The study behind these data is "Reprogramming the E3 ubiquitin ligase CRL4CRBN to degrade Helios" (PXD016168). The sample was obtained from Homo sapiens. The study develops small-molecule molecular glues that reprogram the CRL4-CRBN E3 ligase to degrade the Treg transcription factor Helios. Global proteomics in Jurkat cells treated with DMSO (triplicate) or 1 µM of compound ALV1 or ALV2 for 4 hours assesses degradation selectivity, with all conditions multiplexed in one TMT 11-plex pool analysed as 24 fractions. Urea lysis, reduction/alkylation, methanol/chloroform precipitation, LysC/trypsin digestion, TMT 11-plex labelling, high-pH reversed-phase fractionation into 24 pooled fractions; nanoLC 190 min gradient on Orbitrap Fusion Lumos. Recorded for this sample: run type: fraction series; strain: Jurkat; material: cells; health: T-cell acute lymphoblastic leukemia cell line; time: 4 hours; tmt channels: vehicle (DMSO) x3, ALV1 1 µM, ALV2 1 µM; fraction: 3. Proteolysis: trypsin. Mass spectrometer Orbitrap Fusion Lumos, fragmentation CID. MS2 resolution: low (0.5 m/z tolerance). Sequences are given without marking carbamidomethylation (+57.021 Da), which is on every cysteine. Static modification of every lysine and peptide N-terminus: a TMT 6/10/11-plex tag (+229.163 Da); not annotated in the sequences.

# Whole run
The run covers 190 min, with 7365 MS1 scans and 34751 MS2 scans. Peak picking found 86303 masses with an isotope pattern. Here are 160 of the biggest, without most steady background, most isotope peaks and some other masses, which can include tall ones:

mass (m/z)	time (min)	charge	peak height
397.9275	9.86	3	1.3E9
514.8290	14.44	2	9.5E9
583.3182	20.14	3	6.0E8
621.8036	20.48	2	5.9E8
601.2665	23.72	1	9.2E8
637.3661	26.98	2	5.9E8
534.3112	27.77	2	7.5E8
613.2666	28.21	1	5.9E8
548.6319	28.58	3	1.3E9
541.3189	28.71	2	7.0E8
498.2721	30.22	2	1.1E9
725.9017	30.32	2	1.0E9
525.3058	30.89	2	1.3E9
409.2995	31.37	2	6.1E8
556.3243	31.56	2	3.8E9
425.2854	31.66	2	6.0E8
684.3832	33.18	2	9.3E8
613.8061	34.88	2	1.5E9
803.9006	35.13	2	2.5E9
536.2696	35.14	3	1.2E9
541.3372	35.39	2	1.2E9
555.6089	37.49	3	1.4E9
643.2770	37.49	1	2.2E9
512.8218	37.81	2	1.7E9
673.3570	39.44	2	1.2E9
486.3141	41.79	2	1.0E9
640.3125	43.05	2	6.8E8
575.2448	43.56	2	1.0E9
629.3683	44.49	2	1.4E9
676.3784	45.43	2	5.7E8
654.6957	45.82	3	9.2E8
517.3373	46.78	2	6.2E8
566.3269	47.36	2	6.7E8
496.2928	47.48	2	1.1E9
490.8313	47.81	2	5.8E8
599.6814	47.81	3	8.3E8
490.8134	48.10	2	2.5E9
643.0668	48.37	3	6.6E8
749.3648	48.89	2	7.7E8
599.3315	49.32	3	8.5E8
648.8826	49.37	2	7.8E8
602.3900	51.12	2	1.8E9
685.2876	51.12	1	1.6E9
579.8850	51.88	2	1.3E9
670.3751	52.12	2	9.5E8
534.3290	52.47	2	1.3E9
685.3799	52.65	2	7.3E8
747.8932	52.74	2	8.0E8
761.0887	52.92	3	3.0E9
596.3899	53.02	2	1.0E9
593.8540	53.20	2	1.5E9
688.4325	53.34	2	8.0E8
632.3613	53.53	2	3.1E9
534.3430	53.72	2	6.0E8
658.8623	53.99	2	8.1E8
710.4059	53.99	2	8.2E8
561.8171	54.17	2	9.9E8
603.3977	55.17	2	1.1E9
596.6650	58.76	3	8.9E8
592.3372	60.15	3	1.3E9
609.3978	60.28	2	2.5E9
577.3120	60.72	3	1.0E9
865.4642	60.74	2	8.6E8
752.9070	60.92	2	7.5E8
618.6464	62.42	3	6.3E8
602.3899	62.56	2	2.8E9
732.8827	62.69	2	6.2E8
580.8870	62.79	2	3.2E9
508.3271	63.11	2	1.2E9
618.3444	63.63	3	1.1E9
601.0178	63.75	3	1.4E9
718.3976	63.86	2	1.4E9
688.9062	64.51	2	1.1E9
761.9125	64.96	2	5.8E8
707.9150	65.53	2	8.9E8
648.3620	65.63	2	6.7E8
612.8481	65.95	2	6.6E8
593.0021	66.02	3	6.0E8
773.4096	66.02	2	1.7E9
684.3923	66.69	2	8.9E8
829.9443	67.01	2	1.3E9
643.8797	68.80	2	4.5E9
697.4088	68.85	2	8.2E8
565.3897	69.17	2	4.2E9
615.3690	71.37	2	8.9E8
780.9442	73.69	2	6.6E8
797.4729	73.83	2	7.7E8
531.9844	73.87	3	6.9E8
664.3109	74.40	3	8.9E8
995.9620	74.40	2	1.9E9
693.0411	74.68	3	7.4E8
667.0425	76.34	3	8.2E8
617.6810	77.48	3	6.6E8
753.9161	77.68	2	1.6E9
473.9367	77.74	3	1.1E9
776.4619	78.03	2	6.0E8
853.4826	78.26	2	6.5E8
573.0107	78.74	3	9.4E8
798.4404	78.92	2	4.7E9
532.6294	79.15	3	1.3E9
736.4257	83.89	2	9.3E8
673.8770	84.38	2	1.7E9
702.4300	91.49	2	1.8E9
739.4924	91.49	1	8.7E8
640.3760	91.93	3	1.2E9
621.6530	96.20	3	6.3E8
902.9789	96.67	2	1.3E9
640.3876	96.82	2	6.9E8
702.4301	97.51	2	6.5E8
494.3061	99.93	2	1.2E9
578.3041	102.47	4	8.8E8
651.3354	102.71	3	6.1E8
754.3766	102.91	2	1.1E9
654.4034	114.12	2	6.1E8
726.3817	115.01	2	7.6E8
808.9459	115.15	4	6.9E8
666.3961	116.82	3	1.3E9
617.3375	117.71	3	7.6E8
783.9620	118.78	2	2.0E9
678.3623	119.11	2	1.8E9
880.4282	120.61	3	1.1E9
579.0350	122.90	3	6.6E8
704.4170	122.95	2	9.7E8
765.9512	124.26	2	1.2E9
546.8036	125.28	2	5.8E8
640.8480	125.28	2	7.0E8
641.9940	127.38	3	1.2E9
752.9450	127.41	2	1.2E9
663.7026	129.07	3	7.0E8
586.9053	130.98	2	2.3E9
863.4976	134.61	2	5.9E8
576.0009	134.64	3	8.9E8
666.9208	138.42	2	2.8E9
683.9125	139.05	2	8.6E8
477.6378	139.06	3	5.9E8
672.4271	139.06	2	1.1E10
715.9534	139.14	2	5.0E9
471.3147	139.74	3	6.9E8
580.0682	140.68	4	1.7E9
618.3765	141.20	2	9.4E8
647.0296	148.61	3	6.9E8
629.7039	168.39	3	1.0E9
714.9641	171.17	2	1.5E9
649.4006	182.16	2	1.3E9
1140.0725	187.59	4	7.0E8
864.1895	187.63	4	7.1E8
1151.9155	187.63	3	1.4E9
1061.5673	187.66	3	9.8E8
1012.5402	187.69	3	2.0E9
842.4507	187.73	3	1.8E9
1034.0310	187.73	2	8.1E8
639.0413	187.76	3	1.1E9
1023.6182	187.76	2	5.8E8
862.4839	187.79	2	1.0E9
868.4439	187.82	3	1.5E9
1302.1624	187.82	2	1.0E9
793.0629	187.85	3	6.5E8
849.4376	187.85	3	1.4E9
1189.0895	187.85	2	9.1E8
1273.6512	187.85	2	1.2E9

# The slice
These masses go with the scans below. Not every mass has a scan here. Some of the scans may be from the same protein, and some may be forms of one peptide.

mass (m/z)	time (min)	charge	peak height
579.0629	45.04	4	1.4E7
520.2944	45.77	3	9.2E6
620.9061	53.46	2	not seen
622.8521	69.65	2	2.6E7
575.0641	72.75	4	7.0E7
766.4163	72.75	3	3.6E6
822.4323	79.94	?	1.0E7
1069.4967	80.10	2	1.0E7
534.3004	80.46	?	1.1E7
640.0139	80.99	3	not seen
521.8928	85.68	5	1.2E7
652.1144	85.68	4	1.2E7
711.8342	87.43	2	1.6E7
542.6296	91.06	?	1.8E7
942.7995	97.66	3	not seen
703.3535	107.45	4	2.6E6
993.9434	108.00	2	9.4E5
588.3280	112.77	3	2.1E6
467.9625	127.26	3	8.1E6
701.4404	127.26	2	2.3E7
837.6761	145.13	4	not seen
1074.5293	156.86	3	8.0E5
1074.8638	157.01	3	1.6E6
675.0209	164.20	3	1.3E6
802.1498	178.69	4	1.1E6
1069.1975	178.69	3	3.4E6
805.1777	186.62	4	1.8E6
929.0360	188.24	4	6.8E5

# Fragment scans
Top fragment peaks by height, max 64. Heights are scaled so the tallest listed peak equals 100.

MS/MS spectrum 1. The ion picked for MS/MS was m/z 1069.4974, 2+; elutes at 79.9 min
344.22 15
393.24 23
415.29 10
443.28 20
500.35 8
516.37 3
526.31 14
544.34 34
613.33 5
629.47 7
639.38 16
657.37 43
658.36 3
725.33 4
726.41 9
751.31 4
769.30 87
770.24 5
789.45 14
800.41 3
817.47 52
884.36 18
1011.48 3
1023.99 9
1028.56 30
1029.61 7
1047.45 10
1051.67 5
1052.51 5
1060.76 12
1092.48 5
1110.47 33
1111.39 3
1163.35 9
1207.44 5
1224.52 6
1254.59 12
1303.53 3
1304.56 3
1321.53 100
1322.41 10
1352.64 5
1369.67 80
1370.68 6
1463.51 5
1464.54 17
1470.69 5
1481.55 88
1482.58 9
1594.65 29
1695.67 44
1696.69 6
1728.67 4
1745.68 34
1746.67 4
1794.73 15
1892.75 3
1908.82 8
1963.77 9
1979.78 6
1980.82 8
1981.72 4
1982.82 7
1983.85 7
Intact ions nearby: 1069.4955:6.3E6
Rank 1: NVTICPNPEDTCDFAR, probability 99%
Fragment assignments:
m/z 393.24: y3
m/z 769.30: y6
m/z 884.36: y7
m/z 1110.47: y9
m/z 1224.52: y10
m/z 1321.53: y11
m/z 1481.55: y12
m/z 1594.65: y13
m/z 1695.67: y14
m/z 1794.73: y15
m/z 344.22: b1
m/z 443.28: b2
m/z 544.34: b3
m/z 657.37: b4
m/z 817.47: b5
m/z 1028.56: b7
m/z 1254.59: b9
m/z 1369.67: b10
m/z 1470.69: b11
m/z 1745.68: b13
m/z 1892.75: b14
m/z 1963.77: b15
m/z 751.31: y6-18
m/z 1092.48: y9-18
m/z 1207.44: y10-17
m/z 1303.53: y11-18
m/z 1463.51: y12-18
m/z 1464.54: y12-17
m/z 526.31: b3-18
m/z 639.38: b4-18
m/z 800.41: b5-17
m/z 1011.48: b7-17
m/z 1352.64: b10-17
m/z 1728.67: b13-17
m/z 415.29: a2
m/z 516.37: a3
m/z 629.47: a4
m/z 789.45: a5
m/z 1060.76: precursor-18^2
m/z 658.36: b4 iso1
m/z 770.24: y6 iso1
m/z 1029.61: b7 iso1
m/z 1111.39: y9 iso1
m/z 1322.41: y11 iso1
m/z 1370.68: b10 iso1
m/z 1482.58: y12 iso1
m/z 1696.69: y14 iso1
m/z 1746.67: b13 iso1

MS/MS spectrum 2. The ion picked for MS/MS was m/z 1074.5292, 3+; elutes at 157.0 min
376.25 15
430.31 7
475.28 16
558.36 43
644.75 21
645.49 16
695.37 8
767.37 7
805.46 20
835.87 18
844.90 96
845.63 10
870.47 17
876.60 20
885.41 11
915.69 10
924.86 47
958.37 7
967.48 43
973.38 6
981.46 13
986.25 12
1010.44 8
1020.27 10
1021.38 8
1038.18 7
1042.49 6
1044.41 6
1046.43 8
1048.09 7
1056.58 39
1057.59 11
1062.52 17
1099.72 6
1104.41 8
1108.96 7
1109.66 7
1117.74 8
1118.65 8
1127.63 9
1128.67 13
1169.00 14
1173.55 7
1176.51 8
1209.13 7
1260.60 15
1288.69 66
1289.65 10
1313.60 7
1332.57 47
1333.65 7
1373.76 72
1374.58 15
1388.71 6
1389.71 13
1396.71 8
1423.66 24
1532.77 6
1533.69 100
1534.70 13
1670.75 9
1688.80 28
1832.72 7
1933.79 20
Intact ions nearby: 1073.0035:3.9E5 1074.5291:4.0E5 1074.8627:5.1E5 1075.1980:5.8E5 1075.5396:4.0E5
Rank 1: SLQPSQWGM[Oxidation]LCPSDTPEGEACGLVK, probability 99%
Fragment assignments:
m/z 376.25: y1
m/z 475.28: y2
m/z 645.49: y4
m/z 805.46: y5
m/z 876.60: y6
m/z 1062.52: y8
m/z 1288.69: y10
m/z 644.75: y10^2
m/z 1389.71: y11
m/z 695.37: y11^2
m/z 1688.80: y14
m/z 844.90: y14^2
m/z 924.86: y15^2
m/z 981.46: y16^2
m/z 1176.51: y19^2
m/z 1332.57: y22^2
m/z 1396.71: y23^2
m/z 430.31: b2
m/z 558.36: b3
m/z 870.47: b6
m/z 1056.58: b7
m/z 1260.60: b9
m/z 1373.76: b10
m/z 1533.69: b11
m/z 767.37: b11^2
m/z 1832.72: b14
m/z 1933.79: b15
m/z 967.48: b15^2
m/z 1108.96: b18^2
m/z 1209.13: b20^2
m/z 1423.66: b24^2
m/z 835.87: y14-18^2
m/z 958.37: b15-18^2
m/z 1046.43: y17-17^2 or y17-18^2
m/z 1057.59: b7 iso1
m/z 1289.65: y10 iso1
m/z 1374.58: b10 iso1
m/z 1534.70: b11 iso1

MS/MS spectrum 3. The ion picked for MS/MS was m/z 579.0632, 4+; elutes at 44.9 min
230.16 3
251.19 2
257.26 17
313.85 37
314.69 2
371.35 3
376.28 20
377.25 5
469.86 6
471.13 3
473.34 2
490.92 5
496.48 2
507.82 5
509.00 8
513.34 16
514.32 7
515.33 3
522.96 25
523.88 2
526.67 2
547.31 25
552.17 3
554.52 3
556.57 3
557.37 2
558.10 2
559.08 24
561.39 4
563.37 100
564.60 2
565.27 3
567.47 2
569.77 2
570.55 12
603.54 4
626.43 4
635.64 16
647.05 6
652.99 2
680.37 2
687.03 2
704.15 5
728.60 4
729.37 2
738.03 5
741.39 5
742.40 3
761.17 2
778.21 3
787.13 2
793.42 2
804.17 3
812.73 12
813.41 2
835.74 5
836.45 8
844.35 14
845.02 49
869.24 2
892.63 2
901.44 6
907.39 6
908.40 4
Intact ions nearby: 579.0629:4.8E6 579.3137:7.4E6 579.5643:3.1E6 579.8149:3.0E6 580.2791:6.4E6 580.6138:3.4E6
Rank 1: M[Oxidation]ESSINHISQTVDIHK, probability 99%
Fragment assignments:
m/z 376.28: y1
m/z 513.34: y2
m/z 257.26: y2^2
m/z 626.43: y3
m/z 313.85: y3^2
m/z 741.39: y4
m/z 635.64: y9^2
m/z 680.37: b4
m/z 793.42: b5
m/z 907.39: b6
m/z 522.96: b7^2
m/z 687.03: b10^2
m/z 844.35: b13^2
m/z 565.27: a3
m/z 570.55: b8-18^2 or y8-17^2
m/z 514.32: y2 iso1
m/z 742.40: y4 iso1
m/z 908.40: b6 iso1

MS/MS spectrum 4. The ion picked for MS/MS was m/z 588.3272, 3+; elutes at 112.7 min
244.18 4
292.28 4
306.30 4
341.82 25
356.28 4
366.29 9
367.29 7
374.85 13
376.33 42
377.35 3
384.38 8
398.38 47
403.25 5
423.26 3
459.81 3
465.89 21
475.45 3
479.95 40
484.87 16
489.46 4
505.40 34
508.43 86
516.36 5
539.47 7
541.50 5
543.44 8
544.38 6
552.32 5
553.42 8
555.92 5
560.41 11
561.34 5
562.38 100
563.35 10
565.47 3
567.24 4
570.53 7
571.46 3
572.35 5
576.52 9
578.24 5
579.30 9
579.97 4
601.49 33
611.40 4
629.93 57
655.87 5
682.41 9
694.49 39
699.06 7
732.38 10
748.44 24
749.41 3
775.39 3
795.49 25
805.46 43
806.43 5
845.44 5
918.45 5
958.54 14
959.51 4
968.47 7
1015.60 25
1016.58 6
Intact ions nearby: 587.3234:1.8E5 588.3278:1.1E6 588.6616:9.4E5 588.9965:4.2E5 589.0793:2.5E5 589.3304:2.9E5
Rank 1: HPFALYGWGEK, probability 99%
Fragment assignments:
m/z 376.33: y1
m/z 505.40: y2
m/z 562.38: y3
m/z 748.44: y4
m/z 374.85: y4^2
m/z 805.46: y5
m/z 403.25: y5^2
m/z 968.47: y6
m/z 484.87: y6^2
m/z 541.50: y7^2
m/z 699.06: y10^2
m/z 611.40: b3
m/z 306.30: b3^2
m/z 682.41: b4
m/z 341.82: b4^2
m/z 795.49: b5
m/z 398.38: b5^2
m/z 958.54: b6
m/z 479.95: b6^2
m/z 1015.60: b7
m/z 508.43: b7^2
m/z 601.49: b8^2
m/z 629.93: b9^2
m/z 694.49: b10^2
m/z 377.35: y1 iso1
m/z 563.35: y3 iso1
m/z 749.41: y4 iso1
m/z 806.43: y5 iso1
m/z 959.51: b6 iso1
m/z 1016.58: b7 iso1

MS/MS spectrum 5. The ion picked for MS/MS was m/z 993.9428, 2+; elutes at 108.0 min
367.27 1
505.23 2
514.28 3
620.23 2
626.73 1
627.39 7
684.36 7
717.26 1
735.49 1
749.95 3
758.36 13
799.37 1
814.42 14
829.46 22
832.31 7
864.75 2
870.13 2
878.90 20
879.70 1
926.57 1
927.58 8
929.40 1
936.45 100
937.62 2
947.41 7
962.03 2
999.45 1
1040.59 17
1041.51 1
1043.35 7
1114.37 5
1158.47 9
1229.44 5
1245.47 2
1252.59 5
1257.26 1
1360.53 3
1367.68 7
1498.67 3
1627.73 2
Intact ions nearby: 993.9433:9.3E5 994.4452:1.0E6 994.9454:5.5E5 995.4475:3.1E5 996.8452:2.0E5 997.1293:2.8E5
Rank 1: HFIMAPNPDDMEEDP, probability 99%
Fragment assignments:
m/z 620.23: y5
m/z 947.41: y8
m/z 1158.47: y10
m/z 1229.44: y11
m/z 1360.53: y12
m/z 367.27: b1
m/z 514.28: b2
m/z 627.39: b3
m/z 758.36: b4
m/z 829.46: b5
m/z 926.57: b6
m/z 1040.59: b7
m/z 1252.59: b9
m/z 1367.68: b10
m/z 684.36: b10^2
m/z 1498.67: b11
m/z 749.95: b11^2
m/z 1627.73: b12
m/z 814.42: b12^2
m/z 878.90: b13^2
m/z 936.45: b14^2
m/z 717.26: y6-18
m/z 832.31: y7-18
m/z 1043.35: y9-18
m/z 927.58: b14-18^2
m/z 1041.51: b7 iso1

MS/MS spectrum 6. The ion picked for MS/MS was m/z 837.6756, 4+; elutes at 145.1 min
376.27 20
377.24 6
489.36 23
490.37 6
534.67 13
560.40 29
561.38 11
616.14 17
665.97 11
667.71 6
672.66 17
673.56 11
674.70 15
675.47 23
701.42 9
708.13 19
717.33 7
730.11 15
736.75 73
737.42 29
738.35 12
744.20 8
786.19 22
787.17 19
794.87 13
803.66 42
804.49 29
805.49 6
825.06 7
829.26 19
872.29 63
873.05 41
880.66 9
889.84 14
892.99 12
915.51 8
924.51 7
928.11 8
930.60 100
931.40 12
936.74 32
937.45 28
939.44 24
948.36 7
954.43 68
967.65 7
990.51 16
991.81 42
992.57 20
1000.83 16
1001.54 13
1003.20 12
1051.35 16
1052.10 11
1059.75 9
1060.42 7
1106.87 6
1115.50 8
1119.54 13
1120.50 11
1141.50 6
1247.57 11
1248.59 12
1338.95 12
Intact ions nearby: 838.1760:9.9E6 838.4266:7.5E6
Rank 1: SVGDESWEQTQEGDVGALYHEQLALK, probability 99%
Fragment assignments:
m/z 376.27: y1
m/z 489.36: y2
m/z 560.40: y3
m/z 930.60: y6
m/z 708.13: y10^2
m/z 736.75: y11^2
m/z 786.19: y12^2
m/z 872.29: y14^2
m/z 936.74: y15^2
m/z 1000.83: y16^2
m/z 667.71: y16^3
m/z 1051.35: y17^2
m/z 1115.50: y18^2
m/z 717.33: b5
m/z 990.51: b7
m/z 1119.54: b8
m/z 1247.57: b9
m/z 803.66: b12^2
m/z 967.65: b16^2
m/z 1003.20: b17^2
m/z 1059.75: b18^2
m/z 1141.50: b19^2
m/z 377.24: y1 iso1
m/z 490.37: y2 iso1
m/z 561.38: y3 iso1
m/z 1120.50: b8 iso1

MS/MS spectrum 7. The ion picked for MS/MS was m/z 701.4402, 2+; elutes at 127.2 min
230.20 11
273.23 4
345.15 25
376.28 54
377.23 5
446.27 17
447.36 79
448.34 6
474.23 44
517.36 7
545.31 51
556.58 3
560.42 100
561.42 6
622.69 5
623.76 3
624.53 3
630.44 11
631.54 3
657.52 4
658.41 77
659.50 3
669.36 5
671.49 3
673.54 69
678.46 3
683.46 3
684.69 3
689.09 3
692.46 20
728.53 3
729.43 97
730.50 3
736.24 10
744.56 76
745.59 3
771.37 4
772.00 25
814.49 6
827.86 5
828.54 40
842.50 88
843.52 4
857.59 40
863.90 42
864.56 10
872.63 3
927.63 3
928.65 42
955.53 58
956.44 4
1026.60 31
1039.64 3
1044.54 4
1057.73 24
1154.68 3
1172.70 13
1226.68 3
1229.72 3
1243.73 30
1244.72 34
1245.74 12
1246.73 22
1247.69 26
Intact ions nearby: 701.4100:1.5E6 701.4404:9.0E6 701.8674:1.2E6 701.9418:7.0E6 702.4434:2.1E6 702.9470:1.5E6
Rank 1: DEALAILAK, probability 99%
Fragment assignments:
m/z 376.28: y1
m/z 447.36: y2
m/z 560.42: y3
m/z 673.54: y4
m/z 744.56: y5
m/z 857.59: y6
m/z 928.65: y7
m/z 1057.73: y8
m/z 345.15: b1
m/z 474.23: b2
m/z 545.31: b3
m/z 658.41: b4
m/z 729.43: b5
m/z 842.50: b6
m/z 955.53: b7
m/z 1026.60: b8
m/z 1039.64: y8-18
m/z 446.27: a2
m/z 517.36: a3
m/z 630.44: a4
m/z 814.49: a6
m/z 927.63: a7
m/z 692.46: precursor-18^2
m/z 377.23: y1 iso1
m/z 448.34: y2 iso1
m/z 561.42: y3 iso1
m/z 659.50: b4 iso1
m/z 730.50: b5 iso1
m/z 745.59: y5 iso1
m/z 843.52: b6 iso1
m/z 956.44: b7 iso1

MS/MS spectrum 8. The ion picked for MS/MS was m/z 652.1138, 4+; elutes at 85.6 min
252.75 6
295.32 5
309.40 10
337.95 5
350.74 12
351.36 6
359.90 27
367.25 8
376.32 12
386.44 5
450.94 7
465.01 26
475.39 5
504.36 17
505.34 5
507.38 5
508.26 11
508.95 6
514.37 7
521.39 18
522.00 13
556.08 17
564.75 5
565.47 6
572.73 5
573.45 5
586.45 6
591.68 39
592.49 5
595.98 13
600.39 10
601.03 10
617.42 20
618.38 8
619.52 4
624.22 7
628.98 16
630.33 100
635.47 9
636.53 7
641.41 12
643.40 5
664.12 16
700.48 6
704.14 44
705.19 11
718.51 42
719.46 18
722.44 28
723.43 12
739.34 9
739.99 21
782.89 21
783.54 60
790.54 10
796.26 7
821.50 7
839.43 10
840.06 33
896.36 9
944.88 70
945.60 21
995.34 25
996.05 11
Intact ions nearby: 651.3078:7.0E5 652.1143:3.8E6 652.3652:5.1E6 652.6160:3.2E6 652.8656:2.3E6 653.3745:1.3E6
Rank 1: HHITPLLSAVYEGHVSCVK, probability 99%
Fragment assignments:
m/z 376.32: y1
m/z 475.39: y2
m/z 635.47: y3
m/z 722.44: y4
m/z 821.50: y5
m/z 704.14: y10^2
m/z 739.34: y11^2
m/z 782.89: y12^2
m/z 839.43: y13^2
m/z 896.36: y14^2
m/z 944.88: y15^2
m/z 630.33: y15^3
m/z 995.34: y16^2
m/z 367.25: b1
m/z 504.36: b2
m/z 252.75: b2^2
m/z 617.42: b3
m/z 309.40: b3^2
m/z 718.51: b4
m/z 359.90: b4^2
m/z 465.01: b6^2
m/z 521.39: b7^2
m/z 600.39: b9^2
m/z 796.26: b12^2
m/z 595.98: b14^3
m/z 628.98: b15^3
m/z 700.48: b4-18
m/z 505.34: b2 iso1
m/z 618.38: b3 iso1
m/z 719.46: b4 iso1
m/z 723.43: y4 iso1

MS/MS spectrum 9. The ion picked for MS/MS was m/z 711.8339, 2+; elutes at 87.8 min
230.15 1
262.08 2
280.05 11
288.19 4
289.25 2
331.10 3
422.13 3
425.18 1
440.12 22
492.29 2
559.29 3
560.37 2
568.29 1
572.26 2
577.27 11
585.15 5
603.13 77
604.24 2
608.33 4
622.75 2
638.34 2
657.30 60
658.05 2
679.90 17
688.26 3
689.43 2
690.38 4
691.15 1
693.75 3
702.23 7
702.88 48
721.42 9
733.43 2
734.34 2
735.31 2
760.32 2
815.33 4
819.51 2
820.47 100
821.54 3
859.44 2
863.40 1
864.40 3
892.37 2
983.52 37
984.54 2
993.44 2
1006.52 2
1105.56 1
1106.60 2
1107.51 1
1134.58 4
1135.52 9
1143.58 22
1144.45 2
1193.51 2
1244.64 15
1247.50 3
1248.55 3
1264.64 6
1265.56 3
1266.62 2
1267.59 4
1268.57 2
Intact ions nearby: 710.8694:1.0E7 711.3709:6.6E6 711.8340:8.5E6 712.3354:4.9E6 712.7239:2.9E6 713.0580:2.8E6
Rank 1: TGGYLVYCTC, probability 99%
Fragment assignments:
m/z 280.05: y2
m/z 440.12: y3
m/z 603.13: y4
m/z 702.23: y5
m/z 815.33: y6
m/z 331.10: b1
m/z 608.33: b4
m/z 721.42: b5
m/z 820.47: b6
m/z 983.52: b7
m/z 1143.58: b8
m/z 1244.64: b9
m/z 422.13: y3-18
m/z 585.15: y4-18
m/z 702.88: precursor-18^2
m/z 604.24: y4 iso1
m/z 821.54: b6 iso1
m/z 984.54: b7 iso1
m/z 1144.45: b8 iso1

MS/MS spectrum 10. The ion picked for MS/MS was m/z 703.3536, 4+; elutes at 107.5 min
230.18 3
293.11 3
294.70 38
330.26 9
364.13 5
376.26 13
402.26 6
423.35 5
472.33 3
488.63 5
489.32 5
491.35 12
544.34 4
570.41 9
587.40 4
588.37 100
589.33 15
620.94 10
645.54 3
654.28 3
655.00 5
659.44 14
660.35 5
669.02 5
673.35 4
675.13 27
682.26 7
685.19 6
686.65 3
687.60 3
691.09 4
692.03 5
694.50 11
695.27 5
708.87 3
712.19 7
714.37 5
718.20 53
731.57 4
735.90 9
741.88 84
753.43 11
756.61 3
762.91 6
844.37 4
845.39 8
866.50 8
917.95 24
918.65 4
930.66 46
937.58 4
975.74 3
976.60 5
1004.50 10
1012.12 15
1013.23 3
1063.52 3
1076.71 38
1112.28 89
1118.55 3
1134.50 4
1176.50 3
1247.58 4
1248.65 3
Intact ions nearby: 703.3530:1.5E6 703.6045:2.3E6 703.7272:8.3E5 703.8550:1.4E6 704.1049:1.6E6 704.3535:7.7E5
Rank 1: TLAQAMMYTQHPEQYEAPDK, probability 99%
Fragment assignments:
m/z 376.26: y1
m/z 491.35: y2
m/z 588.37: y3
m/z 294.70: y3^2
m/z 659.44: y4
m/z 330.26: y4^2
m/z 917.95: y13^2
m/z 714.37: b5
m/z 845.39: b6
m/z 976.60: b7
m/z 620.94: b9^2
m/z 753.43: b11^2
m/z 866.50: b13^2
m/z 930.66: b14^2
m/z 1012.12: b15^2
m/z 1076.71: b16^2
m/z 1112.28: b17^2
m/z 570.41: y3-18 or b8^2
m/z 589.33: y3 iso1
m/z 660.35: y4 iso1

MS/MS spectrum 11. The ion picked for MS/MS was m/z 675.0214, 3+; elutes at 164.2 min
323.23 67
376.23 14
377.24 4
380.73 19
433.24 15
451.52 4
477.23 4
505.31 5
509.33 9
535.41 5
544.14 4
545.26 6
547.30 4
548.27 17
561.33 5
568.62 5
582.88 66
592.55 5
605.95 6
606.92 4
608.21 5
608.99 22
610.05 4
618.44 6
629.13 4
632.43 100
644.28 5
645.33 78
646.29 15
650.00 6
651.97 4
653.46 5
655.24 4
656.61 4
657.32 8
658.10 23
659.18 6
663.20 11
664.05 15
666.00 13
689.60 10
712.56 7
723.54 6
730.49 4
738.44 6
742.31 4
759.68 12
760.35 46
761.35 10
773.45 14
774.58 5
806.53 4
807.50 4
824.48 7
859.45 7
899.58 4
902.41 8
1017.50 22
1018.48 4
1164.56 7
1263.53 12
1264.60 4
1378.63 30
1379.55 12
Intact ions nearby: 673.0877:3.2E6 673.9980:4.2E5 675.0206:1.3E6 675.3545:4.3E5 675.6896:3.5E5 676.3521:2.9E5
Rank 1: AMIEVEDFVDPN[Deamidated]GK, probability 98%
Fragment assignments:
m/z 376.23: y1
m/z 433.24: y2
m/z 548.27: y3
m/z 645.33: y4
m/z 323.23: y4^2
m/z 760.35: y5
m/z 380.73: y5^2
m/z 859.45: y6
m/z 561.33: y8^2
m/z 545.26: b3
m/z 773.45: b5
m/z 902.41: b6
m/z 1017.50: b7
m/z 509.33: b7^2
m/z 1164.56: b8
m/z 582.88: b8^2
m/z 1263.53: b9
m/z 632.43: b9^2
m/z 1378.63: b10
m/z 689.60: b10^2
m/z 738.44: b11^2
m/z 824.48: b13^2
m/z 742.31: y5-18
m/z 657.32: b4-17
m/z 377.24: y1 iso1
m/z 646.29: y4 iso1
m/z 761.35: y5 iso1
m/z 774.58: b5 iso1
m/z 1018.48: b7 iso1
m/z 1264.60: b9 iso1
m/z 1379.55: b10 iso1

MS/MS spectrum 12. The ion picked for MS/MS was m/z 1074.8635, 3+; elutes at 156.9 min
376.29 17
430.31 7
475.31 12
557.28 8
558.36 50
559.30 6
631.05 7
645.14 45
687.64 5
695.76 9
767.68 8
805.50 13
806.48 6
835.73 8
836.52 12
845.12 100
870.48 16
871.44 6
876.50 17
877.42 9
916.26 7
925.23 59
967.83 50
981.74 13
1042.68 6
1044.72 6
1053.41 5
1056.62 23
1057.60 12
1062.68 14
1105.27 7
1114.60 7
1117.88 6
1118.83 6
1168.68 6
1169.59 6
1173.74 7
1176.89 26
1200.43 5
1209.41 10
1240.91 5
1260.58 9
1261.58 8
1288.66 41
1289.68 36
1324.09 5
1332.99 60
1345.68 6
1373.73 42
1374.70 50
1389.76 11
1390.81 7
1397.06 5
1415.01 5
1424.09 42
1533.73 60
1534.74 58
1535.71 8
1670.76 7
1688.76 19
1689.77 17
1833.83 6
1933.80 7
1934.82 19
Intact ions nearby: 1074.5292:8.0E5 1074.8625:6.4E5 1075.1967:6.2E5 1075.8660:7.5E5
Rank 1: SLQPSQWGM[Oxidation]LCPSDTPEGEACGLVK with an M+1 precursor, probability 90%; SLQPSQ[Deamidated]WGM[Oxidation]LCPSDTPEGEACGLVK, probability 5%
A deamidated peptide is hard to tell from a heavier isotope of the unmodified one.
Fragment assignments, assuming the first:
m/z 376.29: y1
m/z 475.31: y2
m/z 805.50: y5
m/z 876.50: y6
m/z 1062.68: y8
m/z 1288.66: y10
m/z 645.14: y10^2
m/z 1389.76: y11
m/z 695.76: y11^2
m/z 1688.76: y14
m/z 845.12: y14^2
m/z 925.23: y15^2
m/z 981.74: y16^2
m/z 1176.89: y19^2
m/z 1240.91: y20^2
m/z 1332.99: y22^2
m/z 430.31: b2
m/z 558.36: b3
m/z 870.48: b6
m/z 1056.62: b7
m/z 557.28: b8^2
m/z 1260.58: b9
m/z 1373.73: b10
m/z 1533.73: b11
m/z 1933.80: b15
m/z 967.83: b15^2
m/z 1209.41: b20^2
m/z 1424.09: b24^2
m/z 1044.72: y8-18
m/z 1670.76: y14-18
m/z 1345.68: a10
m/z 559.30: b3 iso1
m/z 806.48: y5 iso1
m/z 871.44: b6 iso1
m/z 877.42: y6 iso1
m/z 1057.60: b7 iso1
m/z 1261.58: b9 iso1
m/z 1289.68: y10 iso1
m/z 1390.81: y11 iso1
m/z 1534.74: b11 iso1
m/z 1689.77: y14 iso1

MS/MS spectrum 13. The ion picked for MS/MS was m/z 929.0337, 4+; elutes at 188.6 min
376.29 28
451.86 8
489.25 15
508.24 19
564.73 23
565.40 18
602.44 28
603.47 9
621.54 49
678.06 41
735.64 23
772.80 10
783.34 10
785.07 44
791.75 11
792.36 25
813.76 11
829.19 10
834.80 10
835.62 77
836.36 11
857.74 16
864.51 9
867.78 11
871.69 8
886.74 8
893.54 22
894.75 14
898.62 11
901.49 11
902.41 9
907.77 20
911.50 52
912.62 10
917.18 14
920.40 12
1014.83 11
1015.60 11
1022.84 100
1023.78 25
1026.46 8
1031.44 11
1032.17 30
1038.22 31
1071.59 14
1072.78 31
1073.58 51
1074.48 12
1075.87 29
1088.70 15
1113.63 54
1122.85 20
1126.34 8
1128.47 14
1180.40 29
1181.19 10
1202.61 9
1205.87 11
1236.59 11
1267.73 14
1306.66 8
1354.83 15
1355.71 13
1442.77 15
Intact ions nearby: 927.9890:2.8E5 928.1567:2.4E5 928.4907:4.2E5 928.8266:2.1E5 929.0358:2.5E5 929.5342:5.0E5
Rank 1: SENVQDLLLLDVTPLSLGIETAGGVM[Oxidation]TVLIK, probability 90%
Fragment assignments:
m/z 376.29: y1
m/z 489.25: y2
m/z 602.44: y3
m/z 1022.84: y18^2
m/z 1073.58: y19^2
m/z 1122.85: y20^2
m/z 1180.40: y21^2
m/z 1236.59: y22^2
m/z 1128.47: b8
m/z 621.54: b9^2
m/z 1354.83: b10
m/z 678.06: b10^2
m/z 785.07: b12^2
m/z 835.62: b13^2
m/z 1088.70: y8-17
m/z 603.47: y3 iso1
m/z 1355.71: b10 iso1

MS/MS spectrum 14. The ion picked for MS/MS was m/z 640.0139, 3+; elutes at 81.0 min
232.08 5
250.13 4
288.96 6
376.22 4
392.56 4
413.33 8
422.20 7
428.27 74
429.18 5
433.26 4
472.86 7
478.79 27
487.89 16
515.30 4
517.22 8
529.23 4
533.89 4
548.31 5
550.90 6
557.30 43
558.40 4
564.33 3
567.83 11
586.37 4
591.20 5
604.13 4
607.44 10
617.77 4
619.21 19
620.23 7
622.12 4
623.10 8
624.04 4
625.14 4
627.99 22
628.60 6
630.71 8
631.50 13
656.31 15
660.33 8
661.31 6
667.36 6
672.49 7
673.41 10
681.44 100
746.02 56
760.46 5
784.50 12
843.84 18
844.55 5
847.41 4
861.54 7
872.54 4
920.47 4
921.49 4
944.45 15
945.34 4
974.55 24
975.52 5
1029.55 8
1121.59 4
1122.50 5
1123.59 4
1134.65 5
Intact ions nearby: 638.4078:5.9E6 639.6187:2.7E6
Rank 1: ALTSASTLCQVEPVGR, probability 99%
Fragment assignments:
m/z 232.08: y2
m/z 428.27: y4
m/z 557.30: y5
m/z 656.31: y6
m/z 784.50: y7
m/z 944.45: y8
m/z 472.86: y8^2
m/z 529.23: y9^2
m/z 515.30: b3
m/z 673.41: b5
m/z 760.46: b6
m/z 861.54: b7
m/z 974.55: b8
m/z 487.89: b8^2
m/z 1134.65: b9
m/z 567.83: b9^2
m/z 681.44: b11^2
m/z 746.02: b12^2
m/z 843.84: b14^2
m/z 872.54: b15^2
m/z 478.79: b8-18^2
m/z 429.18: y4 iso1
m/z 558.40: y5 iso1
m/z 945.34: y8 iso1
m/z 975.52: b8 iso1

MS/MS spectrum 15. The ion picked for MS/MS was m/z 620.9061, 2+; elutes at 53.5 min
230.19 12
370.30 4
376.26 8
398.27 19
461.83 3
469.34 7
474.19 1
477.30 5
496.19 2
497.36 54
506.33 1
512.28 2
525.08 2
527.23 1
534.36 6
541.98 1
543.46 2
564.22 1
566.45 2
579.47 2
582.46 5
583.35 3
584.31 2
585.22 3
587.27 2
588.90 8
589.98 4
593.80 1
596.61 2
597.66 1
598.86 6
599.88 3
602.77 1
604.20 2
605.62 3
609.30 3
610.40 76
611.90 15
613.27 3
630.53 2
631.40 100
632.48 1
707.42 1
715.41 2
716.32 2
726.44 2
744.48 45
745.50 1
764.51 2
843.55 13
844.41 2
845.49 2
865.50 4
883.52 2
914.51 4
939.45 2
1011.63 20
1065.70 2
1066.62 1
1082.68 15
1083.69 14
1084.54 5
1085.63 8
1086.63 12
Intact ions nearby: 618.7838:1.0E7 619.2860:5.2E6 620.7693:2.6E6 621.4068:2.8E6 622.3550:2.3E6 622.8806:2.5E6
Rank 1: PAVLPGTK, probability 90%
Fragment assignments:
m/z 376.26: y1
m/z 477.30: y2
m/z 534.36: y3
m/z 631.40: y4
m/z 744.48: y5
m/z 843.55: y6
m/z 914.51: y7
m/z 398.27: b2
m/z 497.36: b3
m/z 610.40: b4
m/z 764.51: b6
m/z 865.50: b7
m/z 370.30: a2
m/z 469.34: a3
m/z 582.46: a4
m/z 611.90: precursor-18^2
m/z 632.48: y4 iso1
m/z 745.50: y5 iso1
m/z 844.41: y6 iso1

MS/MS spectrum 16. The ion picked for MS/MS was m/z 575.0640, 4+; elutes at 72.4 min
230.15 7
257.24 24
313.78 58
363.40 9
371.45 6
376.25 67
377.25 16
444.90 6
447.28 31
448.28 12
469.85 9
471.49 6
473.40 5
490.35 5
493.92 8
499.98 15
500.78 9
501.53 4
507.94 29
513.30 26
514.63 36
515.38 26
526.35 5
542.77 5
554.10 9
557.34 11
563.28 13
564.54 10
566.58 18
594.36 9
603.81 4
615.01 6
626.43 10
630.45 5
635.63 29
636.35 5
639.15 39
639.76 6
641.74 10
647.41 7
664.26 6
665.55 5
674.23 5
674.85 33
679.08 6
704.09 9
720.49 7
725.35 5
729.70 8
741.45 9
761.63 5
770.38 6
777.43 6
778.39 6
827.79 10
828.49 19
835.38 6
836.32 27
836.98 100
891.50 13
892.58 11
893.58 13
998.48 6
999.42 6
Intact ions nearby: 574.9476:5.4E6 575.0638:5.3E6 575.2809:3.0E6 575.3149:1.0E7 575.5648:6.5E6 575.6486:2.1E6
Against scan 3, the neutral mass is about 16.00 Da lighter. The peaks in common include that scan's y1, y2, y2^2, y3, y3^2, y4 and y9^2. Moved by the same mass, divided by the ion's charge: that scan's b4 to 664.26, b5 to 777.43, b6 to 891.50, b7^2 to 514.63, b10^2 to 679.08.
Rank 1: MESSINHISQTVDIHK, probability 99%
Fragment assignments:
m/z 376.25: y1
m/z 513.30: y2
m/z 257.24: y2^2
m/z 626.43: y3
m/z 313.78: y3^2
m/z 741.45: y4
m/z 371.45: y4^2
m/z 635.63: y9^2
m/z 704.09: y10^2
m/z 469.85: y10^3
m/z 507.94: y11^3
m/z 490.35: b2
m/z 664.26: b4
m/z 777.43: b5
m/z 891.50: b6
m/z 514.63: b7^2
m/z 615.01: b9^2
m/z 679.08: b10^2
m/z 836.32: b13^2
m/z 377.25: y1 iso1

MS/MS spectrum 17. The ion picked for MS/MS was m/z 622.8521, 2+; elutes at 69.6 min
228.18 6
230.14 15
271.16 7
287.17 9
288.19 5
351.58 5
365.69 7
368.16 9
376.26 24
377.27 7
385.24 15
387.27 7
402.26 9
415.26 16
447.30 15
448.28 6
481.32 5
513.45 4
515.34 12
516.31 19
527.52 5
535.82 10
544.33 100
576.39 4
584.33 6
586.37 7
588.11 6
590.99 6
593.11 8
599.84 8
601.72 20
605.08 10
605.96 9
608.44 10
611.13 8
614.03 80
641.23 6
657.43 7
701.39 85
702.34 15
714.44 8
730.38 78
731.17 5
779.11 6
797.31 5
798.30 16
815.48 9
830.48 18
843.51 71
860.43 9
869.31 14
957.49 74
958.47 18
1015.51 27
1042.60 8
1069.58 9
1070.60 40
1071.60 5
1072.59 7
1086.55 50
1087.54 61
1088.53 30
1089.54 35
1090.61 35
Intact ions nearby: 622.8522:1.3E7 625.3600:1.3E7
Rank 1: GQEWINLR, probability 99%
Fragment assignments:
m/z 288.19: y2
m/z 402.26: y3
m/z 515.34: y4
m/z 701.39: y5
m/z 830.48: y6
m/z 287.17: b1
m/z 415.26: b2
m/z 544.33: b3
m/z 730.38: b4
m/z 843.51: b5
m/z 957.49: b6
m/z 1070.60: b7
m/z 271.16: y2-17
m/z 385.24: y3-17
m/z 387.27: a2
m/z 516.31: a3
m/z 815.48: a5
m/z 1042.60: a7
m/z 614.03: precursor-18^2
m/z 702.34: y5 iso1
m/z 1071.60: b7 iso1

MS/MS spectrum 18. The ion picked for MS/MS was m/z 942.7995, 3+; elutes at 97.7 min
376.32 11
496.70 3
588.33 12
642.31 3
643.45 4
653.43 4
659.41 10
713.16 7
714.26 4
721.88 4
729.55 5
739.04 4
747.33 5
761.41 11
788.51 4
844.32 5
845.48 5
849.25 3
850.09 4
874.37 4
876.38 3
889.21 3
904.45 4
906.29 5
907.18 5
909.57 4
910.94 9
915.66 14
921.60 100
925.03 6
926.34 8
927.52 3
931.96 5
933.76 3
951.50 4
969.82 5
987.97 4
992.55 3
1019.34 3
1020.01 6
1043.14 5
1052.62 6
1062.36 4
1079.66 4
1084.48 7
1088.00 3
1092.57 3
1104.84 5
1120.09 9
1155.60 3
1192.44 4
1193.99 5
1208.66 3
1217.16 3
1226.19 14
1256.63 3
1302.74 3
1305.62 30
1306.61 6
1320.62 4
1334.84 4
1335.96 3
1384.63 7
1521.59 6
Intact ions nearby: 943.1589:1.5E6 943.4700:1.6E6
Against scan 10, this peptide measures about 15.99 Da heavier. The peaks in common include that scan's b6, y1, y3 and y4. Moved by the same mass, divided by the ion's charge: that scan's b7 to 992.55, b11^2 to 761.41, b13^2 to 874.37, b15^2 to 1020.01, b16^2 to 1084.48.
Rank 1: TLAQAMM[Oxidation]YTQHPEQYEAPDK, probability 90%; TLAQAM[Oxidation]MYTQHPEQYEAPDK, probability 10%
Localization is not certain.
Fragment assignments, assuming the first:
m/z 376.32: y1
m/z 588.33: y3
m/z 659.41: y4
m/z 788.51: y5
m/z 951.50: y6
m/z 1079.66: y7
m/z 1208.66: y8
m/z 1305.62: y9
m/z 721.88: y10^2
m/z 1092.57: y16^2
m/z 643.45: b4
m/z 845.48: b6
m/z 992.55: b7
m/z 1155.60: b8
m/z 1256.63: b9
m/z 1384.63: b10
m/z 761.41: b11^2
m/z 874.37: b13^2
m/z 1020.01: b15^2
m/z 1084.48: b16^2
m/z 1120.09: b17^2
m/z 1226.19: b19^2
m/z 642.31: y4-17
m/z 1306.61: y9 iso1

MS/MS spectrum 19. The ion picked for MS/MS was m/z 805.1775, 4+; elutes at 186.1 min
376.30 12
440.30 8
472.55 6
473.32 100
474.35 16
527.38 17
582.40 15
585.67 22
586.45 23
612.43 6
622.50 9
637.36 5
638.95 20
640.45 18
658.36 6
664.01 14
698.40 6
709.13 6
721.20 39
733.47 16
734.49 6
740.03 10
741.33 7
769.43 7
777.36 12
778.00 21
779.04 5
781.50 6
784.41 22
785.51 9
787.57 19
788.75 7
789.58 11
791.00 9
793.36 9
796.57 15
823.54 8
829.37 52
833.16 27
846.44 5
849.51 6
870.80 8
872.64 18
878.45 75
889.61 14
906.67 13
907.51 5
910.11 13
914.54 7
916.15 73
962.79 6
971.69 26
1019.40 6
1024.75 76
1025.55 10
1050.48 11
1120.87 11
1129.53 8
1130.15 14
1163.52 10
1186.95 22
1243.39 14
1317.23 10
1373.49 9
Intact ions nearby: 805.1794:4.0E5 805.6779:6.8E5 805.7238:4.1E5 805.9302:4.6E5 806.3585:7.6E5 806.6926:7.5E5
Rank 1: ICEDSSELLDSDALNRPLNIM[Oxidation]IPK, probability 99%
Fragment assignments:
m/z 376.30: y1
m/z 473.32: y2
m/z 586.45: y3
m/z 733.47: y4
m/z 846.44: y5
m/z 664.01: y9^2
m/z 721.20: y10^2
m/z 870.80: y13^2
m/z 971.69: y15^2
m/z 1050.48: b7
m/z 1163.52: b8
m/z 740.03: b11^2
m/z 833.16: b13^2
m/z 889.61: b14^2
m/z 1024.75: b16^2
m/z 1129.53: b18^2
m/z 1186.95: b19^2
m/z 1243.39: b20^2
m/z 1373.49: b22^2
m/z 962.79: y15-18^2
m/z 474.35: y2 iso1
m/z 734.49: y4 iso1

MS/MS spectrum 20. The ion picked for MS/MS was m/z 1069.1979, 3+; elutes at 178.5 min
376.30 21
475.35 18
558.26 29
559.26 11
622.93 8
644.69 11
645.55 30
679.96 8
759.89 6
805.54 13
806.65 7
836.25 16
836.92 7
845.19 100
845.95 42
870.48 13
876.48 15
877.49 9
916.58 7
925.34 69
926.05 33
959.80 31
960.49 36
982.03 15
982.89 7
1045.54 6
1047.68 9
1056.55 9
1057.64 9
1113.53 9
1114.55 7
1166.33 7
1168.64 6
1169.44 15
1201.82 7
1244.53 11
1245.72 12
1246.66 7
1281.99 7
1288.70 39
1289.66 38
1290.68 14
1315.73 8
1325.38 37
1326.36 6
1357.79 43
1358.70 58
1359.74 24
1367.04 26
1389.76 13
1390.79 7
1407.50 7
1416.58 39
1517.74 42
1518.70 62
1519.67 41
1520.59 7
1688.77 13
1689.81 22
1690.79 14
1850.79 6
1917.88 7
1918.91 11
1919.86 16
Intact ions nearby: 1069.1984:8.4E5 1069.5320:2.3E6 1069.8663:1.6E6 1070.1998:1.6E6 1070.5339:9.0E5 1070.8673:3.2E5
Compared with scan 2, the neutral mass is about 15.99 Da lighter. The peaks in common include that scan's y4, y5, y6, y10, y11, y14, y14^2 and y15^2. Shifted by that mass, divided by the ion's charge: scan 2's b9 to 1244.53, b10 to 1357.79, b11 to 1517.74, b15 to 1917.88, b15^2 to 959.80.
Rank 1: SLQPSQWGMLCPSDTPEGEACGLVK, probability 99%
Fragment assignments:
m/z 376.30: y1
m/z 475.35: y2
m/z 645.55: y4
m/z 805.54: y5
m/z 876.48: y6
m/z 1288.70: y10
m/z 1389.76: y11
m/z 1688.77: y14
m/z 845.19: y14^2
m/z 925.34: y15^2
m/z 1168.64: y19^2
m/z 558.26: b3
m/z 870.48: b6
m/z 1056.55: b7
m/z 1113.53: b8
m/z 1244.53: b9
m/z 622.93: b9^2
m/z 1357.79: b10
m/z 1517.74: b11
m/z 1917.88: b15
m/z 959.80: b15^2
m/z 1045.54: y8-17
m/z 1315.73: y22-18^2
m/z 559.26: b3 iso1
m/z 806.65: y5 iso1
m/z 877.49: y6 iso1
m/z 1114.55: b8 iso1
m/z 1289.66: y10 iso1
m/z 1390.79: y11 iso1

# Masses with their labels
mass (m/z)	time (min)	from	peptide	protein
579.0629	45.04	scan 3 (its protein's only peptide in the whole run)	M[Oxidation]ESSINHISQTVDIHK	ABI1 (or a close relative) (rests on one peptide)
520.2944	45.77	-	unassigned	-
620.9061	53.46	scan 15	PAVLPGTK	-
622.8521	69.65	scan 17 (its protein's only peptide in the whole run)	GQEWINLR	RNF216 (rests on one peptide)
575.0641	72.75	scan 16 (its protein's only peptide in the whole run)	MESSINHISQTVDIHK	ABI1 (or a close relative) (rests on one peptide)
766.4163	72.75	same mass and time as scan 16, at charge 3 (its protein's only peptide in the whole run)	MESSINHISQTVDIHK	ABI1 (or a close relative) (rests on one peptide)
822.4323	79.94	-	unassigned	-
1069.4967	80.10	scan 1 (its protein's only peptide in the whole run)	NVTICPNPEDTCDFAR	BUB1B (rests on one peptide)
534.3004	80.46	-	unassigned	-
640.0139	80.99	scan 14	ALTSASTLCQVEPVGR	DNAJC2
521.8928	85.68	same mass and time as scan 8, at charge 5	HHITPLLSAVYEGHVSCVK	MTPN
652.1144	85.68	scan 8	HHITPLLSAVYEGHVSCVK	MTPN
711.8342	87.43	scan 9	TGGYLVYCTC	NOP2
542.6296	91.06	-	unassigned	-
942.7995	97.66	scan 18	TLAQAMM[Oxidation]YTQHPEQYEAPDK (site uncertain)	TNPO2
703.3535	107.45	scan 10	TLAQAMMYTQHPEQYEAPDK	TNPO2
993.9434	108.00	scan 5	HFIMAPNPDDMEEDP	PRKD3
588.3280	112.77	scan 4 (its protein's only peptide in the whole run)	HPFALYGWGEK	CCSAP (rests on one peptide)
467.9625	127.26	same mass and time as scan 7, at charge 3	DEALAILAK	UTP20
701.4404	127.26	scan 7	DEALAILAK	UTP20
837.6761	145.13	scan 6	SVGDESWEQTQEGDVGALYHEQLALK	UTP20
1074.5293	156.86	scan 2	SLQPSQWGM[Oxidation]LCPSDTPEGEACGLVK	POLR3B
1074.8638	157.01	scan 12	SLQPSQWGM[Oxidation]LCPSDTPEGEACGLVK with an M+1 precursor	POLR3B
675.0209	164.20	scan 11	AMIEVEDFVDPN[Deamidated]GK	GBF1
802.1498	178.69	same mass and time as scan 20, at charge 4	SLQPSQWGMLCPSDTPEGEACGLVK	POLR3B
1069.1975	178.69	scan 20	SLQPSQWGMLCPSDTPEGEACGLVK	POLR3B
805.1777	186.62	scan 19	ICEDSSELLDSDALNRPLNIM[Oxidation]IPK	TNPO2
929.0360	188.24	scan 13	SENVQDLLLLDVTPLSLGIETAGGVM[Oxidation]TVLIK	HSPA8

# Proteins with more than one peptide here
- Scans 6 and 7: 2 peptides of Small subunit processome component 20 homolog (UTP20, O75691). These scans cover residues 440-448 and 783-808 of its 2785 residues.
- Scans 10, 18 and 19: 2 peptides of Transportin-2 (TNPO2, O14787). These scans cover residues 153-176 and 616-635 of its 897 residues.